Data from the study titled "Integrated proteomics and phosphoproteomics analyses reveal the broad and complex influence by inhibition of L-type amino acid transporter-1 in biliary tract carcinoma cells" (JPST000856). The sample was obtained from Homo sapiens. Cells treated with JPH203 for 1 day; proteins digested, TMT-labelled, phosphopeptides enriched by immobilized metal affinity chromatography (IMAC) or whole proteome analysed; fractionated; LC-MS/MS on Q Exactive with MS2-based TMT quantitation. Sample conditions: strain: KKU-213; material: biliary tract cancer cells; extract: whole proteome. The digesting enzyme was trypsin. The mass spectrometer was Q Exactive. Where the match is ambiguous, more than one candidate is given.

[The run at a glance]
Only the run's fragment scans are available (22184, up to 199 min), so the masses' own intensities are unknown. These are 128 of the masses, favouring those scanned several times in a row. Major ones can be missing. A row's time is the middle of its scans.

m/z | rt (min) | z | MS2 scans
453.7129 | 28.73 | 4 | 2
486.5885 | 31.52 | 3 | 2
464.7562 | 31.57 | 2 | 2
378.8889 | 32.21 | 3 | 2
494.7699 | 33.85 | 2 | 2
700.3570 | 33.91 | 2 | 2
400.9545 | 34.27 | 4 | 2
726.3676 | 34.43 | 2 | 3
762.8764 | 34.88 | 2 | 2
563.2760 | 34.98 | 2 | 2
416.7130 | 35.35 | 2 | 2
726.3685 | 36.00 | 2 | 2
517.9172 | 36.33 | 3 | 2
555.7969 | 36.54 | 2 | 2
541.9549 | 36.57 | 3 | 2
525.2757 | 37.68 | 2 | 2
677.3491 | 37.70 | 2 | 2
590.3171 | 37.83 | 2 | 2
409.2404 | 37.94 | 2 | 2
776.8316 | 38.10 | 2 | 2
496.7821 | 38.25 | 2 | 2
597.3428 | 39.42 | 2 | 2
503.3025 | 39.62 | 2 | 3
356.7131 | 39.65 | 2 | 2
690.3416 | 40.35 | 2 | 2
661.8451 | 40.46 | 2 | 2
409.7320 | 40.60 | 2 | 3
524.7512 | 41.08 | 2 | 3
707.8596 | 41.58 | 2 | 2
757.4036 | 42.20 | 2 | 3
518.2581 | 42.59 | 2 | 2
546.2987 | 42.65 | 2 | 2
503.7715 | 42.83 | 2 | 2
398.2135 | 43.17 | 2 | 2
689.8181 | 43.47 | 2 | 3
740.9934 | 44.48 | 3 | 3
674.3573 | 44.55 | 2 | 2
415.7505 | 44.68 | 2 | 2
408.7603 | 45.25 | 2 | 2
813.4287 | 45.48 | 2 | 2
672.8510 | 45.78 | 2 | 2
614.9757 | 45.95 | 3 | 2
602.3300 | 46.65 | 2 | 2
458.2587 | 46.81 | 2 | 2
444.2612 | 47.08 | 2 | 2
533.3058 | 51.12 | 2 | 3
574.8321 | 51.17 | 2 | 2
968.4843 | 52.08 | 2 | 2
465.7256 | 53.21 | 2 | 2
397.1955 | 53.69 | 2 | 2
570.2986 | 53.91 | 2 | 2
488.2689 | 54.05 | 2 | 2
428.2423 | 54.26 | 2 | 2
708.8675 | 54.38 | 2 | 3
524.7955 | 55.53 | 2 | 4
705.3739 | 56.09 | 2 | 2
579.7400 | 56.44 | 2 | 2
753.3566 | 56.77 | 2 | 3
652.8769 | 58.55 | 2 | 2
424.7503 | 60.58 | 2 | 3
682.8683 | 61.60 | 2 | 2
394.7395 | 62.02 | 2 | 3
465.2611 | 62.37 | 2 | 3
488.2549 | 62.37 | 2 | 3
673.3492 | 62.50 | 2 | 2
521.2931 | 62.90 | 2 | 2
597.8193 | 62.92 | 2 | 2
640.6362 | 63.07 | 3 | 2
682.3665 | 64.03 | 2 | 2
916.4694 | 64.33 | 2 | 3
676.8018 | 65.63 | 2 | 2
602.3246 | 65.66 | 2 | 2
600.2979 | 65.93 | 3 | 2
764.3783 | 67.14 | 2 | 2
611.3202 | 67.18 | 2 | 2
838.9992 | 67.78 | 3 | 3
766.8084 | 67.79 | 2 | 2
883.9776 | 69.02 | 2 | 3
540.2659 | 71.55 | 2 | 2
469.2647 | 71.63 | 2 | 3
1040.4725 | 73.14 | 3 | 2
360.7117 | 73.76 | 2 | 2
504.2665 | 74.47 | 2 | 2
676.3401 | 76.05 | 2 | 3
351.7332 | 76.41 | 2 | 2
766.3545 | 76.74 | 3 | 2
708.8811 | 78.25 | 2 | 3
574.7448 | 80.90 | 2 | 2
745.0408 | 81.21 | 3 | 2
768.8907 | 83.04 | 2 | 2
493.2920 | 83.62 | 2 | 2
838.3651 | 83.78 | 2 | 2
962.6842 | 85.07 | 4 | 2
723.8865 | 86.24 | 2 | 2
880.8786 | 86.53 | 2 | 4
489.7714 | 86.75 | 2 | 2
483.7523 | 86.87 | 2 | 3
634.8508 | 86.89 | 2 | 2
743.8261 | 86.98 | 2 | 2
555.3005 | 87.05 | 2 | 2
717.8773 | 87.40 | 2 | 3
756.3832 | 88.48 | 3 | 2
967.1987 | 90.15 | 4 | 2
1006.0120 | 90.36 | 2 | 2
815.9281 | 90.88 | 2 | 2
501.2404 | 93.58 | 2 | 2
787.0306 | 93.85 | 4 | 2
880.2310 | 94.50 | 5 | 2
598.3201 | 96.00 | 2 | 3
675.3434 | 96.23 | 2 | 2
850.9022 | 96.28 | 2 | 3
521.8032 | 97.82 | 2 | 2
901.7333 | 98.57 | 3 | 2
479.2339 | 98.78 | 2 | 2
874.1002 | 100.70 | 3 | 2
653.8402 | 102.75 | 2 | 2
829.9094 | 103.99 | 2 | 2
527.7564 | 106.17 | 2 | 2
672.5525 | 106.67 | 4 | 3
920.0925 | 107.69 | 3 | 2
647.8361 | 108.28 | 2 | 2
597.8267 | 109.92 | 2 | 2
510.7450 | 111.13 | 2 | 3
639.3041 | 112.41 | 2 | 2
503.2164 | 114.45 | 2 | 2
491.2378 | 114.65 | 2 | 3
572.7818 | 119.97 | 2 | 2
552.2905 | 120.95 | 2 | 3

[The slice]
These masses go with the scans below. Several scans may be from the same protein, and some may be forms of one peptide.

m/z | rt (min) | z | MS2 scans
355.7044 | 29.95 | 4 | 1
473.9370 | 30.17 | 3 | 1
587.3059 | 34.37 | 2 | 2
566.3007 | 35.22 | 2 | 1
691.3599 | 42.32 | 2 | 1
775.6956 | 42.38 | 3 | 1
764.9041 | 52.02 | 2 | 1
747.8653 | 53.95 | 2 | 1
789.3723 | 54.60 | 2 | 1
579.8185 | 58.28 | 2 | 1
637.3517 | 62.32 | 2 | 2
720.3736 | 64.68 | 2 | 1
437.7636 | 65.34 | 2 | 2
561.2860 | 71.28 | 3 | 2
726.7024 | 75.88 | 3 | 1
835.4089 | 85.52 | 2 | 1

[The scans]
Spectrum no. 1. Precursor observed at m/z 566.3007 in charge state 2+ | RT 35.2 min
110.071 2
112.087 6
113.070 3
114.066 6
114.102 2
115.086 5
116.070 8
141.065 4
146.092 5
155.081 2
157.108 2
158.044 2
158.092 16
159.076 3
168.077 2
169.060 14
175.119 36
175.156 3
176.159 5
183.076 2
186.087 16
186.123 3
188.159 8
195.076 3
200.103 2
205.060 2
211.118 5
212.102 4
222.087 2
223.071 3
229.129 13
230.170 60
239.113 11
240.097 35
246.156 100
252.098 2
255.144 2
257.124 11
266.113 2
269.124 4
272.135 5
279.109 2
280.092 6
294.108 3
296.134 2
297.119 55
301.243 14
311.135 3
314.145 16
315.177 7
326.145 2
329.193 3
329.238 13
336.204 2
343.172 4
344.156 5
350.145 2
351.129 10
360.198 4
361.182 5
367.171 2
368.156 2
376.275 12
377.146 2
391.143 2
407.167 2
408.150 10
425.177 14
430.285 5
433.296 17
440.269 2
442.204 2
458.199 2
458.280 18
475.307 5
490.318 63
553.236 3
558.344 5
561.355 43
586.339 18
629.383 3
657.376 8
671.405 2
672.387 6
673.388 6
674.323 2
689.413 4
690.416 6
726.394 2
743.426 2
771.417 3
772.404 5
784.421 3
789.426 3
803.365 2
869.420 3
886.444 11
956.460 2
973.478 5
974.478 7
Identified fragments:
175.119	y1 +R
246.156	y2 +A
361.182	y3 +N[Deamidated]
674.323	y6 +QAN
803.365	y7 +E
329.238	b1 +[TMT6plex]-V
458.280	b2 +E
586.339	b3 +Q
657.376	b4 +A
771.417	b5 +N
886.444	b6 +N[Deamidated]
157.108	y1-H2O
158.092	y1-NH3
229.129	y2-NH3
343.172	y3-H2O
344.156	y3-NH3
458.199	y4-NH3
440.269	b2-H2O
869.420	b6-NH3
301.243	a1
430.285	a2
558.344	a3
629.383	a4
743.426	a5
314.145	QAN internal
112.087	immonium R-NH3
230.170	cleaved tag
Interpretation: [TMT6plex]-VEQANN[Deamidated]AR, 0.90; else [TMT6plex]-VEQAN[Deamidated]NAR, 0.05

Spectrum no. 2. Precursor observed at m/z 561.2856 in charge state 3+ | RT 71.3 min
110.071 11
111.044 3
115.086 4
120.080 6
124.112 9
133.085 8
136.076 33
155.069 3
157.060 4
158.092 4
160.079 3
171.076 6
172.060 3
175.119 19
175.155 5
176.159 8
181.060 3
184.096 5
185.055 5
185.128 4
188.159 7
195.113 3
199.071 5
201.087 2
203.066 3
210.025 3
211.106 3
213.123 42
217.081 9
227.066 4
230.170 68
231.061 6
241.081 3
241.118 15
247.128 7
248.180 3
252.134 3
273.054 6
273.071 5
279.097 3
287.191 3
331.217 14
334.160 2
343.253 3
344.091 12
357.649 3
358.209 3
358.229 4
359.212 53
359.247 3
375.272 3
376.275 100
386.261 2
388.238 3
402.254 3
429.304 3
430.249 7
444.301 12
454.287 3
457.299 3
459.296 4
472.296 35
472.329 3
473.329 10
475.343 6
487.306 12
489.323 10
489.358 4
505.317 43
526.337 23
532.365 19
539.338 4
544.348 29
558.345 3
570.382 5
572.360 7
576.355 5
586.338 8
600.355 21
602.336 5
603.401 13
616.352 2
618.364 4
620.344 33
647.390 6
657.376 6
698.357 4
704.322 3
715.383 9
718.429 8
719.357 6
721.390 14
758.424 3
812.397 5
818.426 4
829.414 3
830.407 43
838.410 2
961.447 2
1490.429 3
Identified fragments:
376.275	y1 +K[TMT6plex]
505.317	y2 +E
620.344	y3 +D
721.390	y4 +T
359.212	b1 +[TMT6plex]-E
472.296	b2 +L
600.355	b3 +Q
715.383	b4 +N[Deamidated]
830.407	b5 +D
961.447	b6 +M
359.247	y1-NH3
487.306	y2-H2O
602.336	y3-H2O
454.287	b2-H2O
698.357	b4-NH3
812.397	b5-H2O
331.217	a1
444.301	a2
572.360	a3
199.071	TD-H2O internal
203.066	N[Deamidated]D-CO internal
217.081	TD internal
231.061	N[Deamidated]D internal
230.170	cleaved tag
Interpretation: [TMT6plex]-ELQN[Deamidated]DMTDEK[TMT6plex], 0.99

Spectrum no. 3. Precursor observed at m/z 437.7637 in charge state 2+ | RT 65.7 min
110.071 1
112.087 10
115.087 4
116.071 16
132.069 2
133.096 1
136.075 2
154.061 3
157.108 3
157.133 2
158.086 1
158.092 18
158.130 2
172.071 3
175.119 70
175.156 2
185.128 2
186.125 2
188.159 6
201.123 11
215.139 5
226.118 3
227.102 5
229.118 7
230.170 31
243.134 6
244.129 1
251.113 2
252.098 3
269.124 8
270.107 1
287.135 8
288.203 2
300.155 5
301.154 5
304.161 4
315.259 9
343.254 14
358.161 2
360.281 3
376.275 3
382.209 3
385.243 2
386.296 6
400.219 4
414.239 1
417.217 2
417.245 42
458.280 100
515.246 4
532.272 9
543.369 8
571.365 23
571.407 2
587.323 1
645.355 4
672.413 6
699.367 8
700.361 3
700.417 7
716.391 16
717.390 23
Identified fragments: no ion series assigned
Interpretation: unknown

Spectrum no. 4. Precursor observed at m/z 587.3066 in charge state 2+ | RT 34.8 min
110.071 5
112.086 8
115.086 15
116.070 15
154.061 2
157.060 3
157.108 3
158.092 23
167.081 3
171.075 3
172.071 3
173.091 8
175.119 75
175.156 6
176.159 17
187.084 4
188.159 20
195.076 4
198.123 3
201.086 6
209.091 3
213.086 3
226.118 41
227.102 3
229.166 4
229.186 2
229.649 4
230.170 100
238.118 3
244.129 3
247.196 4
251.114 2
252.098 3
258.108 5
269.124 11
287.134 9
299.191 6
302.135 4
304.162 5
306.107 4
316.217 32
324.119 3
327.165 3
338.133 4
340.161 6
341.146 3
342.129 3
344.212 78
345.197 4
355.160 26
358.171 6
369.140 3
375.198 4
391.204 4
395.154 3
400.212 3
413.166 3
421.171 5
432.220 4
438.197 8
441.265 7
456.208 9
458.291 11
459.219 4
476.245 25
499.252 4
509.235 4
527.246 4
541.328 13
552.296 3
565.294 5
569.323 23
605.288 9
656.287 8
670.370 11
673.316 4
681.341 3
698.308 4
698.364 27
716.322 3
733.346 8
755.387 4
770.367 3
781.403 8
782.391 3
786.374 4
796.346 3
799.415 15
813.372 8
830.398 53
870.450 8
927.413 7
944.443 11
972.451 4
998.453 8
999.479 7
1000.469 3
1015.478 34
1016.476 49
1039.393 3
Identified fragments:
175.119	y1 +R
304.162	y2 +E
375.198	y3 +A
476.245	y4 +T
605.288	y5 +E
733.346	y6 +Q
830.398	y7 +P
344.212	b1 +[TMT6plex]-N
441.265	b2 +P
569.323	b3 +Q
698.364	b4 +E
799.415	b5 +T
870.450	b6 +A
157.108	y1-H2O
158.092	y1-NH3
287.134	y2-NH3
358.171	y3-NH3
459.219	y4-NH3
716.322	y6-NH3
813.372	y7-NH3
552.296	b3-NH3
681.341	b4-NH3
781.403	b5-H2O
782.391	b5-NH3
316.217	a1
541.328	a3
670.370	a4
173.091	TA internal
198.123	PQ-CO internal
201.086	AE internal
226.118	PQ internal
258.108	QE internal
302.135	ETA internal
355.160	PQE internal
456.208	PQET internal
527.246	PQETA internal
656.287	PQETAE internal
112.086	immonium R-NH3
230.170	cleaved tag
Interpretation: [TMT6plex]-NPQETAER, 0.99

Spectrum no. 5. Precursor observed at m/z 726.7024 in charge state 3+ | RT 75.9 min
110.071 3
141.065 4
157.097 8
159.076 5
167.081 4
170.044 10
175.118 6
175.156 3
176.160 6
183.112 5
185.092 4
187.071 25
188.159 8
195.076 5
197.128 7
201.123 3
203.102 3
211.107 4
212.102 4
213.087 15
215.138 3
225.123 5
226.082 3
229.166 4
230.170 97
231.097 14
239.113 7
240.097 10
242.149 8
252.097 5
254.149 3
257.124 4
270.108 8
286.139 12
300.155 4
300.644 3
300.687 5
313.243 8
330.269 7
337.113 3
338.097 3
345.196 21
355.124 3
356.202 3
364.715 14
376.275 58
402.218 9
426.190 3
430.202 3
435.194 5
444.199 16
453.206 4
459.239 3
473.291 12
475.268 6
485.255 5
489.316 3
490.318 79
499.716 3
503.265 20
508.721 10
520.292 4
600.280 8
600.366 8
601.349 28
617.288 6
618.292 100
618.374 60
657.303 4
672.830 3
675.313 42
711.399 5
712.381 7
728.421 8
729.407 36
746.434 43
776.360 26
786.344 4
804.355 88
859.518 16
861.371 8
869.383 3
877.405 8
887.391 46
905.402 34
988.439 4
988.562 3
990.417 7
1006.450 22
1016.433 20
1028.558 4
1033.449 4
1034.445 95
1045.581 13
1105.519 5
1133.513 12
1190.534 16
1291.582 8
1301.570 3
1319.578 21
Identified fragments:
376.275	y1 +K[TMT6plex]
490.318	y2 +N
618.374	y3 +Q
746.434	y4 +Q
859.518	y5 +I
988.562	y6 +E
1045.581	y7 +G
345.196	b1 +[TMT6plex]-D
402.218	b2 +G
503.265	b3 +T
618.292	b4 +D
675.313	b5 +G
804.355	b6 +E
905.402	b7 +T
1034.445	b8 +E
1133.513	b9 +V
1190.534	b10 +G
1319.578	b11 +E
473.291	y2-NH3
600.366	y3-H2O
601.349	y3-NH3
728.421	y4-H2O
729.407	y4-NH3
1028.558	y7-NH3
485.255	b3-H2O
600.280	b4-H2O
657.303	b5-H2O
786.344	b6-H2O
887.391	b7-H2O
1016.433	b8-H2O
1301.570	b11-H2O
475.268	a3
776.360	a6
877.405	a7
1006.450	a8
1105.519	a9
1291.582	a11
141.065	GT-H2O internal
157.097	VG internal
159.076	GT internal
187.071	GE internal
203.102	ET-CO internal
213.087	ET-H2O internal
231.097	ET internal
242.149	IQ internal
257.124	QQ internal
286.139	EVG internal
300.155	GEI internal
230.170	cleaved tag
Interpretation: [TMT6plex]-DGTDGETEVGEIQQNK[TMT6plex], 0.99

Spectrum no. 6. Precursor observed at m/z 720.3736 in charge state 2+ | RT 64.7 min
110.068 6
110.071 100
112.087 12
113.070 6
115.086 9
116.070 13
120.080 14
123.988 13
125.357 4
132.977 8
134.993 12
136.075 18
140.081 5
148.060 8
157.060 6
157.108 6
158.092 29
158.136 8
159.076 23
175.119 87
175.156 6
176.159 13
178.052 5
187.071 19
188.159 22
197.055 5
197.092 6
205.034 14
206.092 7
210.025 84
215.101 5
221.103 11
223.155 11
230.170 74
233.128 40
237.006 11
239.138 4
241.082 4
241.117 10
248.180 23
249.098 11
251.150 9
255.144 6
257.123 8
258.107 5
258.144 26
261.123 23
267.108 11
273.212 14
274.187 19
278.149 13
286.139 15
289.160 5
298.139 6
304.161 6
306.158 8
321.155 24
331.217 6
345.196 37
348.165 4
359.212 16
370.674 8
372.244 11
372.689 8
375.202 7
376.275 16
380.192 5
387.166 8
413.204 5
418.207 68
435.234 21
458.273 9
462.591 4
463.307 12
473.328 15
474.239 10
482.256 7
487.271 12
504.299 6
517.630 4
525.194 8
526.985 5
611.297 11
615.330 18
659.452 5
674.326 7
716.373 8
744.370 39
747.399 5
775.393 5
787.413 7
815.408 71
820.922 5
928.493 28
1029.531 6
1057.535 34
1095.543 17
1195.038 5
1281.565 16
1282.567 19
Identified fragments: no ion series assigned
Interpretation: none found

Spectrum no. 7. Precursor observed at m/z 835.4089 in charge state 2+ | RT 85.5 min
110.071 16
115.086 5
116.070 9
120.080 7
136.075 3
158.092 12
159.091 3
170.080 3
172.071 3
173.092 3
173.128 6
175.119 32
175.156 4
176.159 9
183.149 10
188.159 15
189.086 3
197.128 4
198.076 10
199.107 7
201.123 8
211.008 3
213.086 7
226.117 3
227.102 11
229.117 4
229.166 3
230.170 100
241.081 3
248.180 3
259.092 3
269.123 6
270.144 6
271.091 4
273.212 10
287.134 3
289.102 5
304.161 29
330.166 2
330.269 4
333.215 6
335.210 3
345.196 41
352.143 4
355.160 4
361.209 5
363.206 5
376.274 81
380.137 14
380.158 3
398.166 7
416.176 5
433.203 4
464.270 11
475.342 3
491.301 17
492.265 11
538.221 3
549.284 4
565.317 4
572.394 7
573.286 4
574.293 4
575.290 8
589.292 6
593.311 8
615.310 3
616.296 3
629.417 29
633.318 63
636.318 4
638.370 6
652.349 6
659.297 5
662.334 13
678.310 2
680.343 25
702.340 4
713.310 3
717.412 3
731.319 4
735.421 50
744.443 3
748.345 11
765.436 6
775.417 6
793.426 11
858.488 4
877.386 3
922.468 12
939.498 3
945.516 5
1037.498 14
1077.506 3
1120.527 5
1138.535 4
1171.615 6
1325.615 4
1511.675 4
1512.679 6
Identified fragments:
175.119	y1 +R
304.161	y2 +E
433.203	y3 +E
633.318	y5 +TV
748.345	y6 +N[Deamidated]
877.386	y7 +E
1077.506	y9 +SL
1325.615	y11 +FT
345.196	b1 +[TMT6plex]-D
492.265	b2 +F
593.311	b3 +T
680.343	b4 +S
793.426	b5 +L
922.468	b6 +E
1037.498	b7 +N[Deamidated]
1138.535	b8 +T
158.092	y1-NH3
287.134	y2-NH3
416.176	y3-NH3
615.310	y5-H2O
616.296	y5-NH3
731.319	y6-NH3
662.334	b4-H2O
775.417	b5-H2O
1120.527	b8-H2O
464.270	a2
565.317	a3
652.349	a4
765.436	a5
330.166	SLE internal
120.080	immonium F
230.170	cleaved tag
Interpretation: [TMT6plex]-DFTSLEN[Deamidated]TVEER, 0.99

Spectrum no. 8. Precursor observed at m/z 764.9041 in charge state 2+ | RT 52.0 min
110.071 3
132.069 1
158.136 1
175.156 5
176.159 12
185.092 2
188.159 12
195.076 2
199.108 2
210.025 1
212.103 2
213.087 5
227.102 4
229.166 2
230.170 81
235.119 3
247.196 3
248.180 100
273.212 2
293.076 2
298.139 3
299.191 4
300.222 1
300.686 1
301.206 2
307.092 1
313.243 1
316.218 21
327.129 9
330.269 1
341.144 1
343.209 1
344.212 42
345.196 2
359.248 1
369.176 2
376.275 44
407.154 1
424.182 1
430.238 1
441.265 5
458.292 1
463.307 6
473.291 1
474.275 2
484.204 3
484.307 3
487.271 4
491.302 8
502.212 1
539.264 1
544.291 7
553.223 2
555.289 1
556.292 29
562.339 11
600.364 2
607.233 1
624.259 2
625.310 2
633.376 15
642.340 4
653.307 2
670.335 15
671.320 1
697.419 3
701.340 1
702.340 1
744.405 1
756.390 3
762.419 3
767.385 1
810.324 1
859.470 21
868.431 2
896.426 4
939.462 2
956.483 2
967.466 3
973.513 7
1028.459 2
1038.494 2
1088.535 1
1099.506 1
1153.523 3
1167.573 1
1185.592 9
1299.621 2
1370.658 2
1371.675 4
Identified fragments:
376.275	y1 +K[TMT6plex]
491.302	y2 +D
562.339	y3 +A
633.376	y4 +A
762.419	y5 +E
859.470	y6 +P
430.238	y6++
973.513	y7 +N
1088.535	y8 +D
1185.592	y9 +P
344.212	b1 +[TMT6plex]-N
441.265	b2 +P
556.292	b3 +D
670.335	b4 +N
767.385	b5 +P
896.426	b6 +E
967.466	b7 +A
1153.523	b9 +AD
359.248	y1-NH3
473.291	y2-H2O
474.275	y2-NH3
744.405	y5-H2O
956.483	y7-NH3
1167.573	y9-H2O
539.264	b3-NH3
653.307	b4-NH3
316.218	a1
642.340	a4
868.431	a6
756.390	parent-NH3++
185.092	PD-CO internal
199.108	PE-CO internal
212.103	NP internal
213.087	PD internal
227.102	PE internal
298.139	PEA internal
327.129	PDN internal
341.144	NPE internal
369.176	PEAA internal
424.182	PDNP internal
484.204	PEAAD internal
553.223	PDNPE internal
624.259	PDNPEA internal
230.170	cleaved tag
Interpretation: [TMT6plex]-NPDNPEAADK[TMT6plex], 0.99

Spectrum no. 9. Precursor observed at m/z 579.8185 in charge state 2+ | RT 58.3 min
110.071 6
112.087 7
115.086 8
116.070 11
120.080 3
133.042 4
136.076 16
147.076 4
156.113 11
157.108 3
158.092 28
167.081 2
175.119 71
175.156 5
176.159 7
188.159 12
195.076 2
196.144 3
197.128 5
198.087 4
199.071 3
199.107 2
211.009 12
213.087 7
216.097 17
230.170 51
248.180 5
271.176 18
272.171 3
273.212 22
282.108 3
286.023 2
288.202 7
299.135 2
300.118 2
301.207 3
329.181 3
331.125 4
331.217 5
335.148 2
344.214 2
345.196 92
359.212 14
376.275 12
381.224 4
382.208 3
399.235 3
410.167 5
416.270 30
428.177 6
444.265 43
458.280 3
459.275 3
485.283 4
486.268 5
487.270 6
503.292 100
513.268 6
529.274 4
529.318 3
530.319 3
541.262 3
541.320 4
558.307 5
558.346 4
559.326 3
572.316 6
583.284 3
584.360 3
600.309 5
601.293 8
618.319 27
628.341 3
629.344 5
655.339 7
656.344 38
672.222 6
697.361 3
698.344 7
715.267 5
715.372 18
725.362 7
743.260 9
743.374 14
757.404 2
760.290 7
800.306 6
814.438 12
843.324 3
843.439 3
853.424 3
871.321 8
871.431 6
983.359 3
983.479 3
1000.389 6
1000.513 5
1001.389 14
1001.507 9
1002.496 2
Identified fragments:
175.119	y1 +R
288.202	y2 +L
503.292	y4 +SQ
618.319	y5 +N[Deamidated]
715.372	y6 +P
814.438	y7 +V
345.196	b1 +[TMT6plex]-D
444.265	b2 +V
541.320	b3 +P
656.344	b4 +N[Deamidated]
743.374	b5 +S
871.431	b6 +Q
157.108	y1-H2O
158.092	y1-NH3
271.176	y2-NH3
399.235	y3-NH3
485.283	y4-H2O
486.268	y4-NH3
600.309	y5-H2O
601.293	y5-NH3
697.361	y6-H2O
698.344	y6-NH3
725.362	b5-H2O
853.424	b6-H2O
843.439	a6
197.128	VP internal
198.087	SQ-H2O internal
213.087	PN[Deamidated] internal
216.097	SQ internal
282.108	PN[Deamidated]S-H2O internal
300.118	PN[Deamidated]S internal
329.181	SQL internal
331.125	N[Deamidated]SQ internal
428.177	PN[Deamidated]SQ internal
541.262	PN[Deamidated]SQL internal
112.087	immonium R-NH3
230.170	cleaved tag
Interpretation: [TMT6plex]-DVPN[Deamidated]SQLR, 0.99

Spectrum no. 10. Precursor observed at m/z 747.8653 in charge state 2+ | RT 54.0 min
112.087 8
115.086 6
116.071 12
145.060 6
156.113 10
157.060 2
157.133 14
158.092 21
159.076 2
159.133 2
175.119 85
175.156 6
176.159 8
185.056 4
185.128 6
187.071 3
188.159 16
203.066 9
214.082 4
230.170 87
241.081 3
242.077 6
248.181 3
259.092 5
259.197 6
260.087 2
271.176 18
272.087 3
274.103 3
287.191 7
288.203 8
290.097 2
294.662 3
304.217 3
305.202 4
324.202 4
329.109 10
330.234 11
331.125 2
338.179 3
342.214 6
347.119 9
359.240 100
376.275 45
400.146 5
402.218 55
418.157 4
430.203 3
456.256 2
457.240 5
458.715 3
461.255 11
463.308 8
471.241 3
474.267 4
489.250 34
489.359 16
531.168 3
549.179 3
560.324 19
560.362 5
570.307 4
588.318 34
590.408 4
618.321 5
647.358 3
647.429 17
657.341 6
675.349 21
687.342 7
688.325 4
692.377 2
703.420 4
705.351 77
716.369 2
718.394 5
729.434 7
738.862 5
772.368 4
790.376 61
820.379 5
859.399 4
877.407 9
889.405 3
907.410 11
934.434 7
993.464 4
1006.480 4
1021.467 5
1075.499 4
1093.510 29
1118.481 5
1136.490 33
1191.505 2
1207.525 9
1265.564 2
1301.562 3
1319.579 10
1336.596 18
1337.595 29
Identified fragments:
175.119	y1 +R
288.203	y2 +L
359.240	y3 +A
474.267	y4 +D
618.321	y6 +GS
705.351	y7 +S
820.379	y8 +D
907.410	y9 +S
1006.480	y10 +V
1093.510	y11 +S
287.191	b1 +[TMT6plex]-G
402.218	b2 +D
489.250	b3 +S
588.318	b4 +V
675.349	b5 +S
790.376	b6 +D
877.407	b7 +S
934.434	b8 +G
1021.467	b9 +S
1136.490	b10 +D
1207.525	b11 +A
158.092	y1-NH3
271.176	y2-NH3
342.214	y3-NH3
456.256	y4-H2O
457.240	y4-NH3
687.342	y7-H2O
688.325	y7-NH3
889.405	y9-H2O
1075.499	y11-H2O
1191.505	y12-NH3
471.241	b3-H2O
570.307	b4-H2O
657.341	b5-H2O
772.368	b6-H2O
859.399	b7-H2O
1118.481	b10-H2O
259.197	a1
461.255	a3
560.324	a4
647.358	a5
993.464	a9
738.862	parent-H2O++
145.060	SG internal
157.133	AL-CO internal
159.076	DA-CO internal
185.056	DS-H2O internal
185.128	AL internal
187.071	DA internal
203.066	DS internal
242.077	DSG-H2O internal
260.087	DSG internal
272.087	SDS-H2O internal
274.103	SDA internal
290.097	SDS internal
331.125	GSDA internal
347.119	SDSG internal
112.087	immonium R-NH3
230.170	cleaved tag
Interpretation: [TMT6plex]-GDSVSDSGSDALR, 0.99

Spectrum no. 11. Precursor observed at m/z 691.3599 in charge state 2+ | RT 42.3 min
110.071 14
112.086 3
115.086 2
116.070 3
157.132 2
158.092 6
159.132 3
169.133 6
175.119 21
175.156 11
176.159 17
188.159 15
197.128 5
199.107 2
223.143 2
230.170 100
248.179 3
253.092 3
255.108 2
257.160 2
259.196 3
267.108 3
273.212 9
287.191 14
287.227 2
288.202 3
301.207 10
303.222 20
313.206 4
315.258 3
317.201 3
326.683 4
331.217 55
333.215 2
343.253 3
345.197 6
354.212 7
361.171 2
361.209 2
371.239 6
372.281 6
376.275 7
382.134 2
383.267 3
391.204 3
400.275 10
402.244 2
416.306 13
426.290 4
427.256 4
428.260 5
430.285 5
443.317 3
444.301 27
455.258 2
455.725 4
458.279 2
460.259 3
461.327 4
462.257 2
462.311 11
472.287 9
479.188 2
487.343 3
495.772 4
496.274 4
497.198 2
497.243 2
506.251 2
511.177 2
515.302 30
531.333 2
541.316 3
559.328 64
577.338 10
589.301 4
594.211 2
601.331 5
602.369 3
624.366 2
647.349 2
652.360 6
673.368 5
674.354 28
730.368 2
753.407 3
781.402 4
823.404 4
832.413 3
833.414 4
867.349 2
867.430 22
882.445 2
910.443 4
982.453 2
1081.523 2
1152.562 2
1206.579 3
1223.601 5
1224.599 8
Identified fragments:
175.119	y1 +R
371.239	y3 +PV
472.287	y4 +T
601.331	y5 +E
730.368	y6 +E
867.430	y7 +H
982.453	y8 +D
1081.523	y9 +V
301.207	b1 +[TMT6plex]-A
400.275	b2 +V
515.302	b3 +D
652.360	b4 +H
781.402	b5 +E
391.204	b5++
910.443	b6 +E
455.725	b6++
506.251	b7++ +T
158.092	y1-NH3
257.160	y2-NH3
354.212	y3-NH3
455.258	y4-NH3
497.243	b7-H2O++
273.212	a1
372.281	a2
624.366	a4
753.407	a5
882.445	a6
382.134	DHE internal
497.198	HEET internal
511.177	DHEE internal
110.071	immonium H
112.086	immonium R-NH3
230.170	cleaved tag
Interpretation: [TMT6plex]-AVDHEETPVR, 0.90

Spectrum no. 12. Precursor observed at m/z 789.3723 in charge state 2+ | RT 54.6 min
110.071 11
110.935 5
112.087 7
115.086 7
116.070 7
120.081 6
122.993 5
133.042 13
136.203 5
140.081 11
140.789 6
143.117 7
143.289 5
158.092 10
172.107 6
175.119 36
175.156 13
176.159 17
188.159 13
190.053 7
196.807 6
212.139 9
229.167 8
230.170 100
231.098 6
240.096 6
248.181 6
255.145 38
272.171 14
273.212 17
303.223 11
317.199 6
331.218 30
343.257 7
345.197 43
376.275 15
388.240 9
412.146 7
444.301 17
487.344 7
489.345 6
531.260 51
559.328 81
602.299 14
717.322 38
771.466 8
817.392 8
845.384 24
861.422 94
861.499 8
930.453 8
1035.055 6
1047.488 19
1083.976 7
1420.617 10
Identified fragments:
175.119	y1 +R
272.171	y2 +P
861.422	y8
1047.488	y10 +AN[Deamidated]
345.197	b1 +[TMT6plex]-D
531.260	b3 +AD
602.299	b4 +A
717.322	b5 +N[Deamidated]
845.384	b7 +AG
158.092	y1-NH3
255.145	y2-NH3
317.199	a1
388.240	a2
817.392	a7
112.087	immonium R-NH3
133.042	immonium C(cam)
230.170	cleaved tag
Interpretation: [TMT6plex]-DADAN[Deamidated]AGLTSC[Carbamidomethyl]PR, 0.99

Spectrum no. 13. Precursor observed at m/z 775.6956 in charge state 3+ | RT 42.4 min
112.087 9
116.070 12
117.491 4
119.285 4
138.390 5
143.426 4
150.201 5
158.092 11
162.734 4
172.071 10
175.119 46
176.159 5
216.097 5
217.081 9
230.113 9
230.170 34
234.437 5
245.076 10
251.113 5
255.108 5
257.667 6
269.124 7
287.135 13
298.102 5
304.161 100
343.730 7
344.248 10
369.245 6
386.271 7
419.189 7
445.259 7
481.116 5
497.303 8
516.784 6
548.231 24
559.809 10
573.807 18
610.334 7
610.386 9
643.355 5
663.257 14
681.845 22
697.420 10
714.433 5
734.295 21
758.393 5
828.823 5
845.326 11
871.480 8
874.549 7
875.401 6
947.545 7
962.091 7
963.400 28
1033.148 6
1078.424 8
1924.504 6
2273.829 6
Identified fragments:
175.119	y1 +R
304.161	y2 +E
419.189	y3 +D
548.231	y4 +E
663.257	y5 +D
734.295	y6 +A
963.400	y8 +TQ
1078.424	y9 +D
386.271	b1 +[TMT6plex]-R
257.667	b2++ +Q
516.784	b8++
573.807	b9++ +N
681.845	b11++ +TD
158.092	y1-NH3
287.135	y2-NH3
845.326	y7-NH3
497.303	b2-NH3
610.386	b3-NH3
697.420	b4-NH3
871.480	b6-NH3
172.071	GN internal
216.097	NT internal
217.081	TD internal
230.113	TQ internal
245.076	DE internal
112.087	immonium R-NH3
230.170	cleaved tag
Interpretation: [TMT6plex]-RQLSSSSGNTDTQADEDER, 0.99

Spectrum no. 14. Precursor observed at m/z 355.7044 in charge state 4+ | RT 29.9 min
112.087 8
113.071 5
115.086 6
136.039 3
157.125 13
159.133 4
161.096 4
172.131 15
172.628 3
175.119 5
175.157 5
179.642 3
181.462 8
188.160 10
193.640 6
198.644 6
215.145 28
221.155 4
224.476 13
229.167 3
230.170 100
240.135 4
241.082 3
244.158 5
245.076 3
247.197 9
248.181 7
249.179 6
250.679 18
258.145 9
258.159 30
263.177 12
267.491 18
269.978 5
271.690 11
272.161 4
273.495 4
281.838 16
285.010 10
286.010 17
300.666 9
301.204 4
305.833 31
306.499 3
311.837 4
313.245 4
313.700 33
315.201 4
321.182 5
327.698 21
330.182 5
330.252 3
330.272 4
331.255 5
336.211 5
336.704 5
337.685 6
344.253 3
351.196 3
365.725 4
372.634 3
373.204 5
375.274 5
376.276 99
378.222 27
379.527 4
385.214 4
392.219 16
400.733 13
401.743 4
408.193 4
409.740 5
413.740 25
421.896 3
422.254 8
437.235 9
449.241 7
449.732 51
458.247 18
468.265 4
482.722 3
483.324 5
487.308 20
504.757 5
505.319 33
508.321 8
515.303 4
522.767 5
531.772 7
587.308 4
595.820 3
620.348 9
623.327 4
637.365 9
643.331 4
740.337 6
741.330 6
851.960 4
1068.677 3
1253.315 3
Identified fragments:
376.276	y1 +K[TMT6plex]
505.319	y2 +E
620.348	y3 +D
193.640	b1++ +[TMT6plex]-R
271.690	b2++ +R
181.462	b2+++
336.211	b3++ +E
224.476	b3+++
400.733	b4++ +E
267.491	b4+++
458.247	b5++ +D
305.833	b5+++
522.767	b6++ +E
487.308	y2-H2O
244.158	y2-H2O++
263.177	b2-NH3++
327.698	b3-NH3++
392.219	b4-NH3++
449.241	b5-H2O++
449.732	b5-NH3++
112.087	immonium R-NH3
230.170	cleaved tag
Interpretation: [TMT6plex]-RREEDEK[TMT6plex], 0.95

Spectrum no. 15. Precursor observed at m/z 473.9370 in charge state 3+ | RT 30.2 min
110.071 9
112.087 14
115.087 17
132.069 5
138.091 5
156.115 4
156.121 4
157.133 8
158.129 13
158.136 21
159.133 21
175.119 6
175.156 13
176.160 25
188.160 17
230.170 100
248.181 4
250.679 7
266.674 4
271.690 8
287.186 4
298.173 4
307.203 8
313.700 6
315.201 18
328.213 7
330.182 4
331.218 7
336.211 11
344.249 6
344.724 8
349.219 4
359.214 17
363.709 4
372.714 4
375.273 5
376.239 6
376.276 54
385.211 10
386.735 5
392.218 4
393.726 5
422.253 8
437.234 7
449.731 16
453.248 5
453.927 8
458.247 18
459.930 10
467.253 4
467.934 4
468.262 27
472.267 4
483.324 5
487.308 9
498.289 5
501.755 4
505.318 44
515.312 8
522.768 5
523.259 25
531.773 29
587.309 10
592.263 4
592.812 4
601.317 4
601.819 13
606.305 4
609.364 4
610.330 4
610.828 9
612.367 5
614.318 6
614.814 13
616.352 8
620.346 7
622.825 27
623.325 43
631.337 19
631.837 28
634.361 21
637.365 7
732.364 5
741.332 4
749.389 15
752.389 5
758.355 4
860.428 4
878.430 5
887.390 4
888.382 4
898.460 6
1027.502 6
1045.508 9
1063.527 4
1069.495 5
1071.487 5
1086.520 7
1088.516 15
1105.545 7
Identified fragments:
376.276	y1 +K[TMT6plex]
505.318	y2 +E
634.361	y3 +E
749.389	y4 +D
453.248	y5++ +R
359.214	b1 +[TMT6plex]-E
515.312	b2 +R
336.211	b3++ +R
393.726	b4++ +D
458.247	b5++ +E
522.768	b6++ +E
487.308	y2-H2O
616.352	y3-H2O
732.364	y4-NH3
498.289	b2-NH3
385.211	b4-NH3++
898.460	b5-NH3
449.731	b5-NH3++
1027.502	b6-NH3
331.218	a1
467.934	parent-H2O+++
468.262	parent-NH3+++
112.087	immonium R-NH3
230.170	cleaved tag
Interpretation: [TMT6plex]-ERRDEEK[TMT6plex], 0.80

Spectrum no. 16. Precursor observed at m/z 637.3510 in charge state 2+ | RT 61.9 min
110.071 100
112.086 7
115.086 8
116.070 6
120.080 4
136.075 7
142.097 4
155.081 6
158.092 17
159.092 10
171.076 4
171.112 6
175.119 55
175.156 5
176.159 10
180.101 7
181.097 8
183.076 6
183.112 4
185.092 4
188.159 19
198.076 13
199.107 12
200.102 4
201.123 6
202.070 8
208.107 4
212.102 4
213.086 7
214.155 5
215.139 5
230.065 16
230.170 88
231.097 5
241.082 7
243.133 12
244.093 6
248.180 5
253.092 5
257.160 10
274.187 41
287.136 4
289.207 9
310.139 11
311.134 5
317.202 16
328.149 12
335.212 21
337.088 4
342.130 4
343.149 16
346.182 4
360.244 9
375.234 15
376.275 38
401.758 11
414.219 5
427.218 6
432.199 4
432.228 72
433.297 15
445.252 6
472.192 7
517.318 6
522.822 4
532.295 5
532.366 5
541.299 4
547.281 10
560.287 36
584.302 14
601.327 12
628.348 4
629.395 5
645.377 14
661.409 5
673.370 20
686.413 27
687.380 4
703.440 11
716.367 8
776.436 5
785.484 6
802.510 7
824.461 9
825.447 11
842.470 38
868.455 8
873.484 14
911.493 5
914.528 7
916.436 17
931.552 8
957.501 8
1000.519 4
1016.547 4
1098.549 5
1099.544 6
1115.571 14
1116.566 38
Identified fragments:
175.119	y1 +R
274.187	y2 +V
601.327	y5 +PTE
842.470	y7 +QI
957.501	y8 +N[Deamidated]
317.202	b1 +[TMT6plex]-S
432.228	b2 +N[Deamidated]
560.287	b3 +Q
673.370	b4 +I
1000.519	b7 +PTE
158.092	y1-NH3
257.160	y2-NH3
584.302	y5-NH3
824.461	y7-H2O
825.447	y7-NH3
414.219	b2-H2O
289.207	a1
532.295	a3
645.377	a4
628.348	parent-H2O++
310.139	PTE-H2O internal
328.149	PTE internal
427.218	PTEV internal
112.086	immonium R-NH3
230.170	cleaved tag
Interpretation: [TMT6plex]-SN[Deamidated]QIPTEVR, 0.99

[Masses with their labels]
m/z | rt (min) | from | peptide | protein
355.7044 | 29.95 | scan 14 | [TMT6plex]-RREEDEK[TMT6plex] | MYO6
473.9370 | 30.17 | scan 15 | [TMT6plex]-ERRDEEK[TMT6plex] (uncertain) | -
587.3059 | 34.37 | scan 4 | [TMT6plex]-NPQETAER | RARS2
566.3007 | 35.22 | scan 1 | [TMT6plex]-VEQANN[Deamidated]AR (site uncertain) | MYO6
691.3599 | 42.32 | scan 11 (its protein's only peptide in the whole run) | [TMT6plex]-AVDHEETPVR | DCBLD2 (rests on one peptide)
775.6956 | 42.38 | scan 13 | [TMT6plex]-RQLSSSSGNTDTQADEDER | CLIP1
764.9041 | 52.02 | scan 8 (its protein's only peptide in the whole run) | [TMT6plex]-NPDNPEAADK[TMT6plex] | DNAJC5 (rests on one peptide)
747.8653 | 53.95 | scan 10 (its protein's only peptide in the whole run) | [TMT6plex]-GDSVSDSGSDALR | PDCD4 (rests on one peptide)
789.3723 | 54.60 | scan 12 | [TMT6plex]-DADAN[Deamidated]AGLTSC[Carbamidomethyl]PR | SH3PXD2A
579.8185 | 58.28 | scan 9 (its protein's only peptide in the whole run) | [TMT6plex]-DVPN[Deamidated]SQLR | YTHDF2 (rests on one peptide)
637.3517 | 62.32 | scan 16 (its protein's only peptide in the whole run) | [TMT6plex]-SN[Deamidated]QIPTEVR | FUNDC2 (rests on one peptide)
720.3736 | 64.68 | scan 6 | unknown | -
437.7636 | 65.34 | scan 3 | unknown | -
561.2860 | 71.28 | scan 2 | [TMT6plex]-ELQN[Deamidated]DMTDEK[TMT6plex] | UTP20
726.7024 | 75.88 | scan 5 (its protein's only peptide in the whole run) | [TMT6plex]-DGTDGETEVGEIQQNK[TMT6plex] | ZCCHC8 (rests on one peptide)
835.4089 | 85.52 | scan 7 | [TMT6plex]-DFTSLEN[Deamidated]TVEER | CKAP4

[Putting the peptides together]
- Scans 1 and 14: 2 peptides of Unconventional myosin-VI (MYO6, Q9UM54). These scans cover residues 413-420 and 939-945 of its 1294 residues.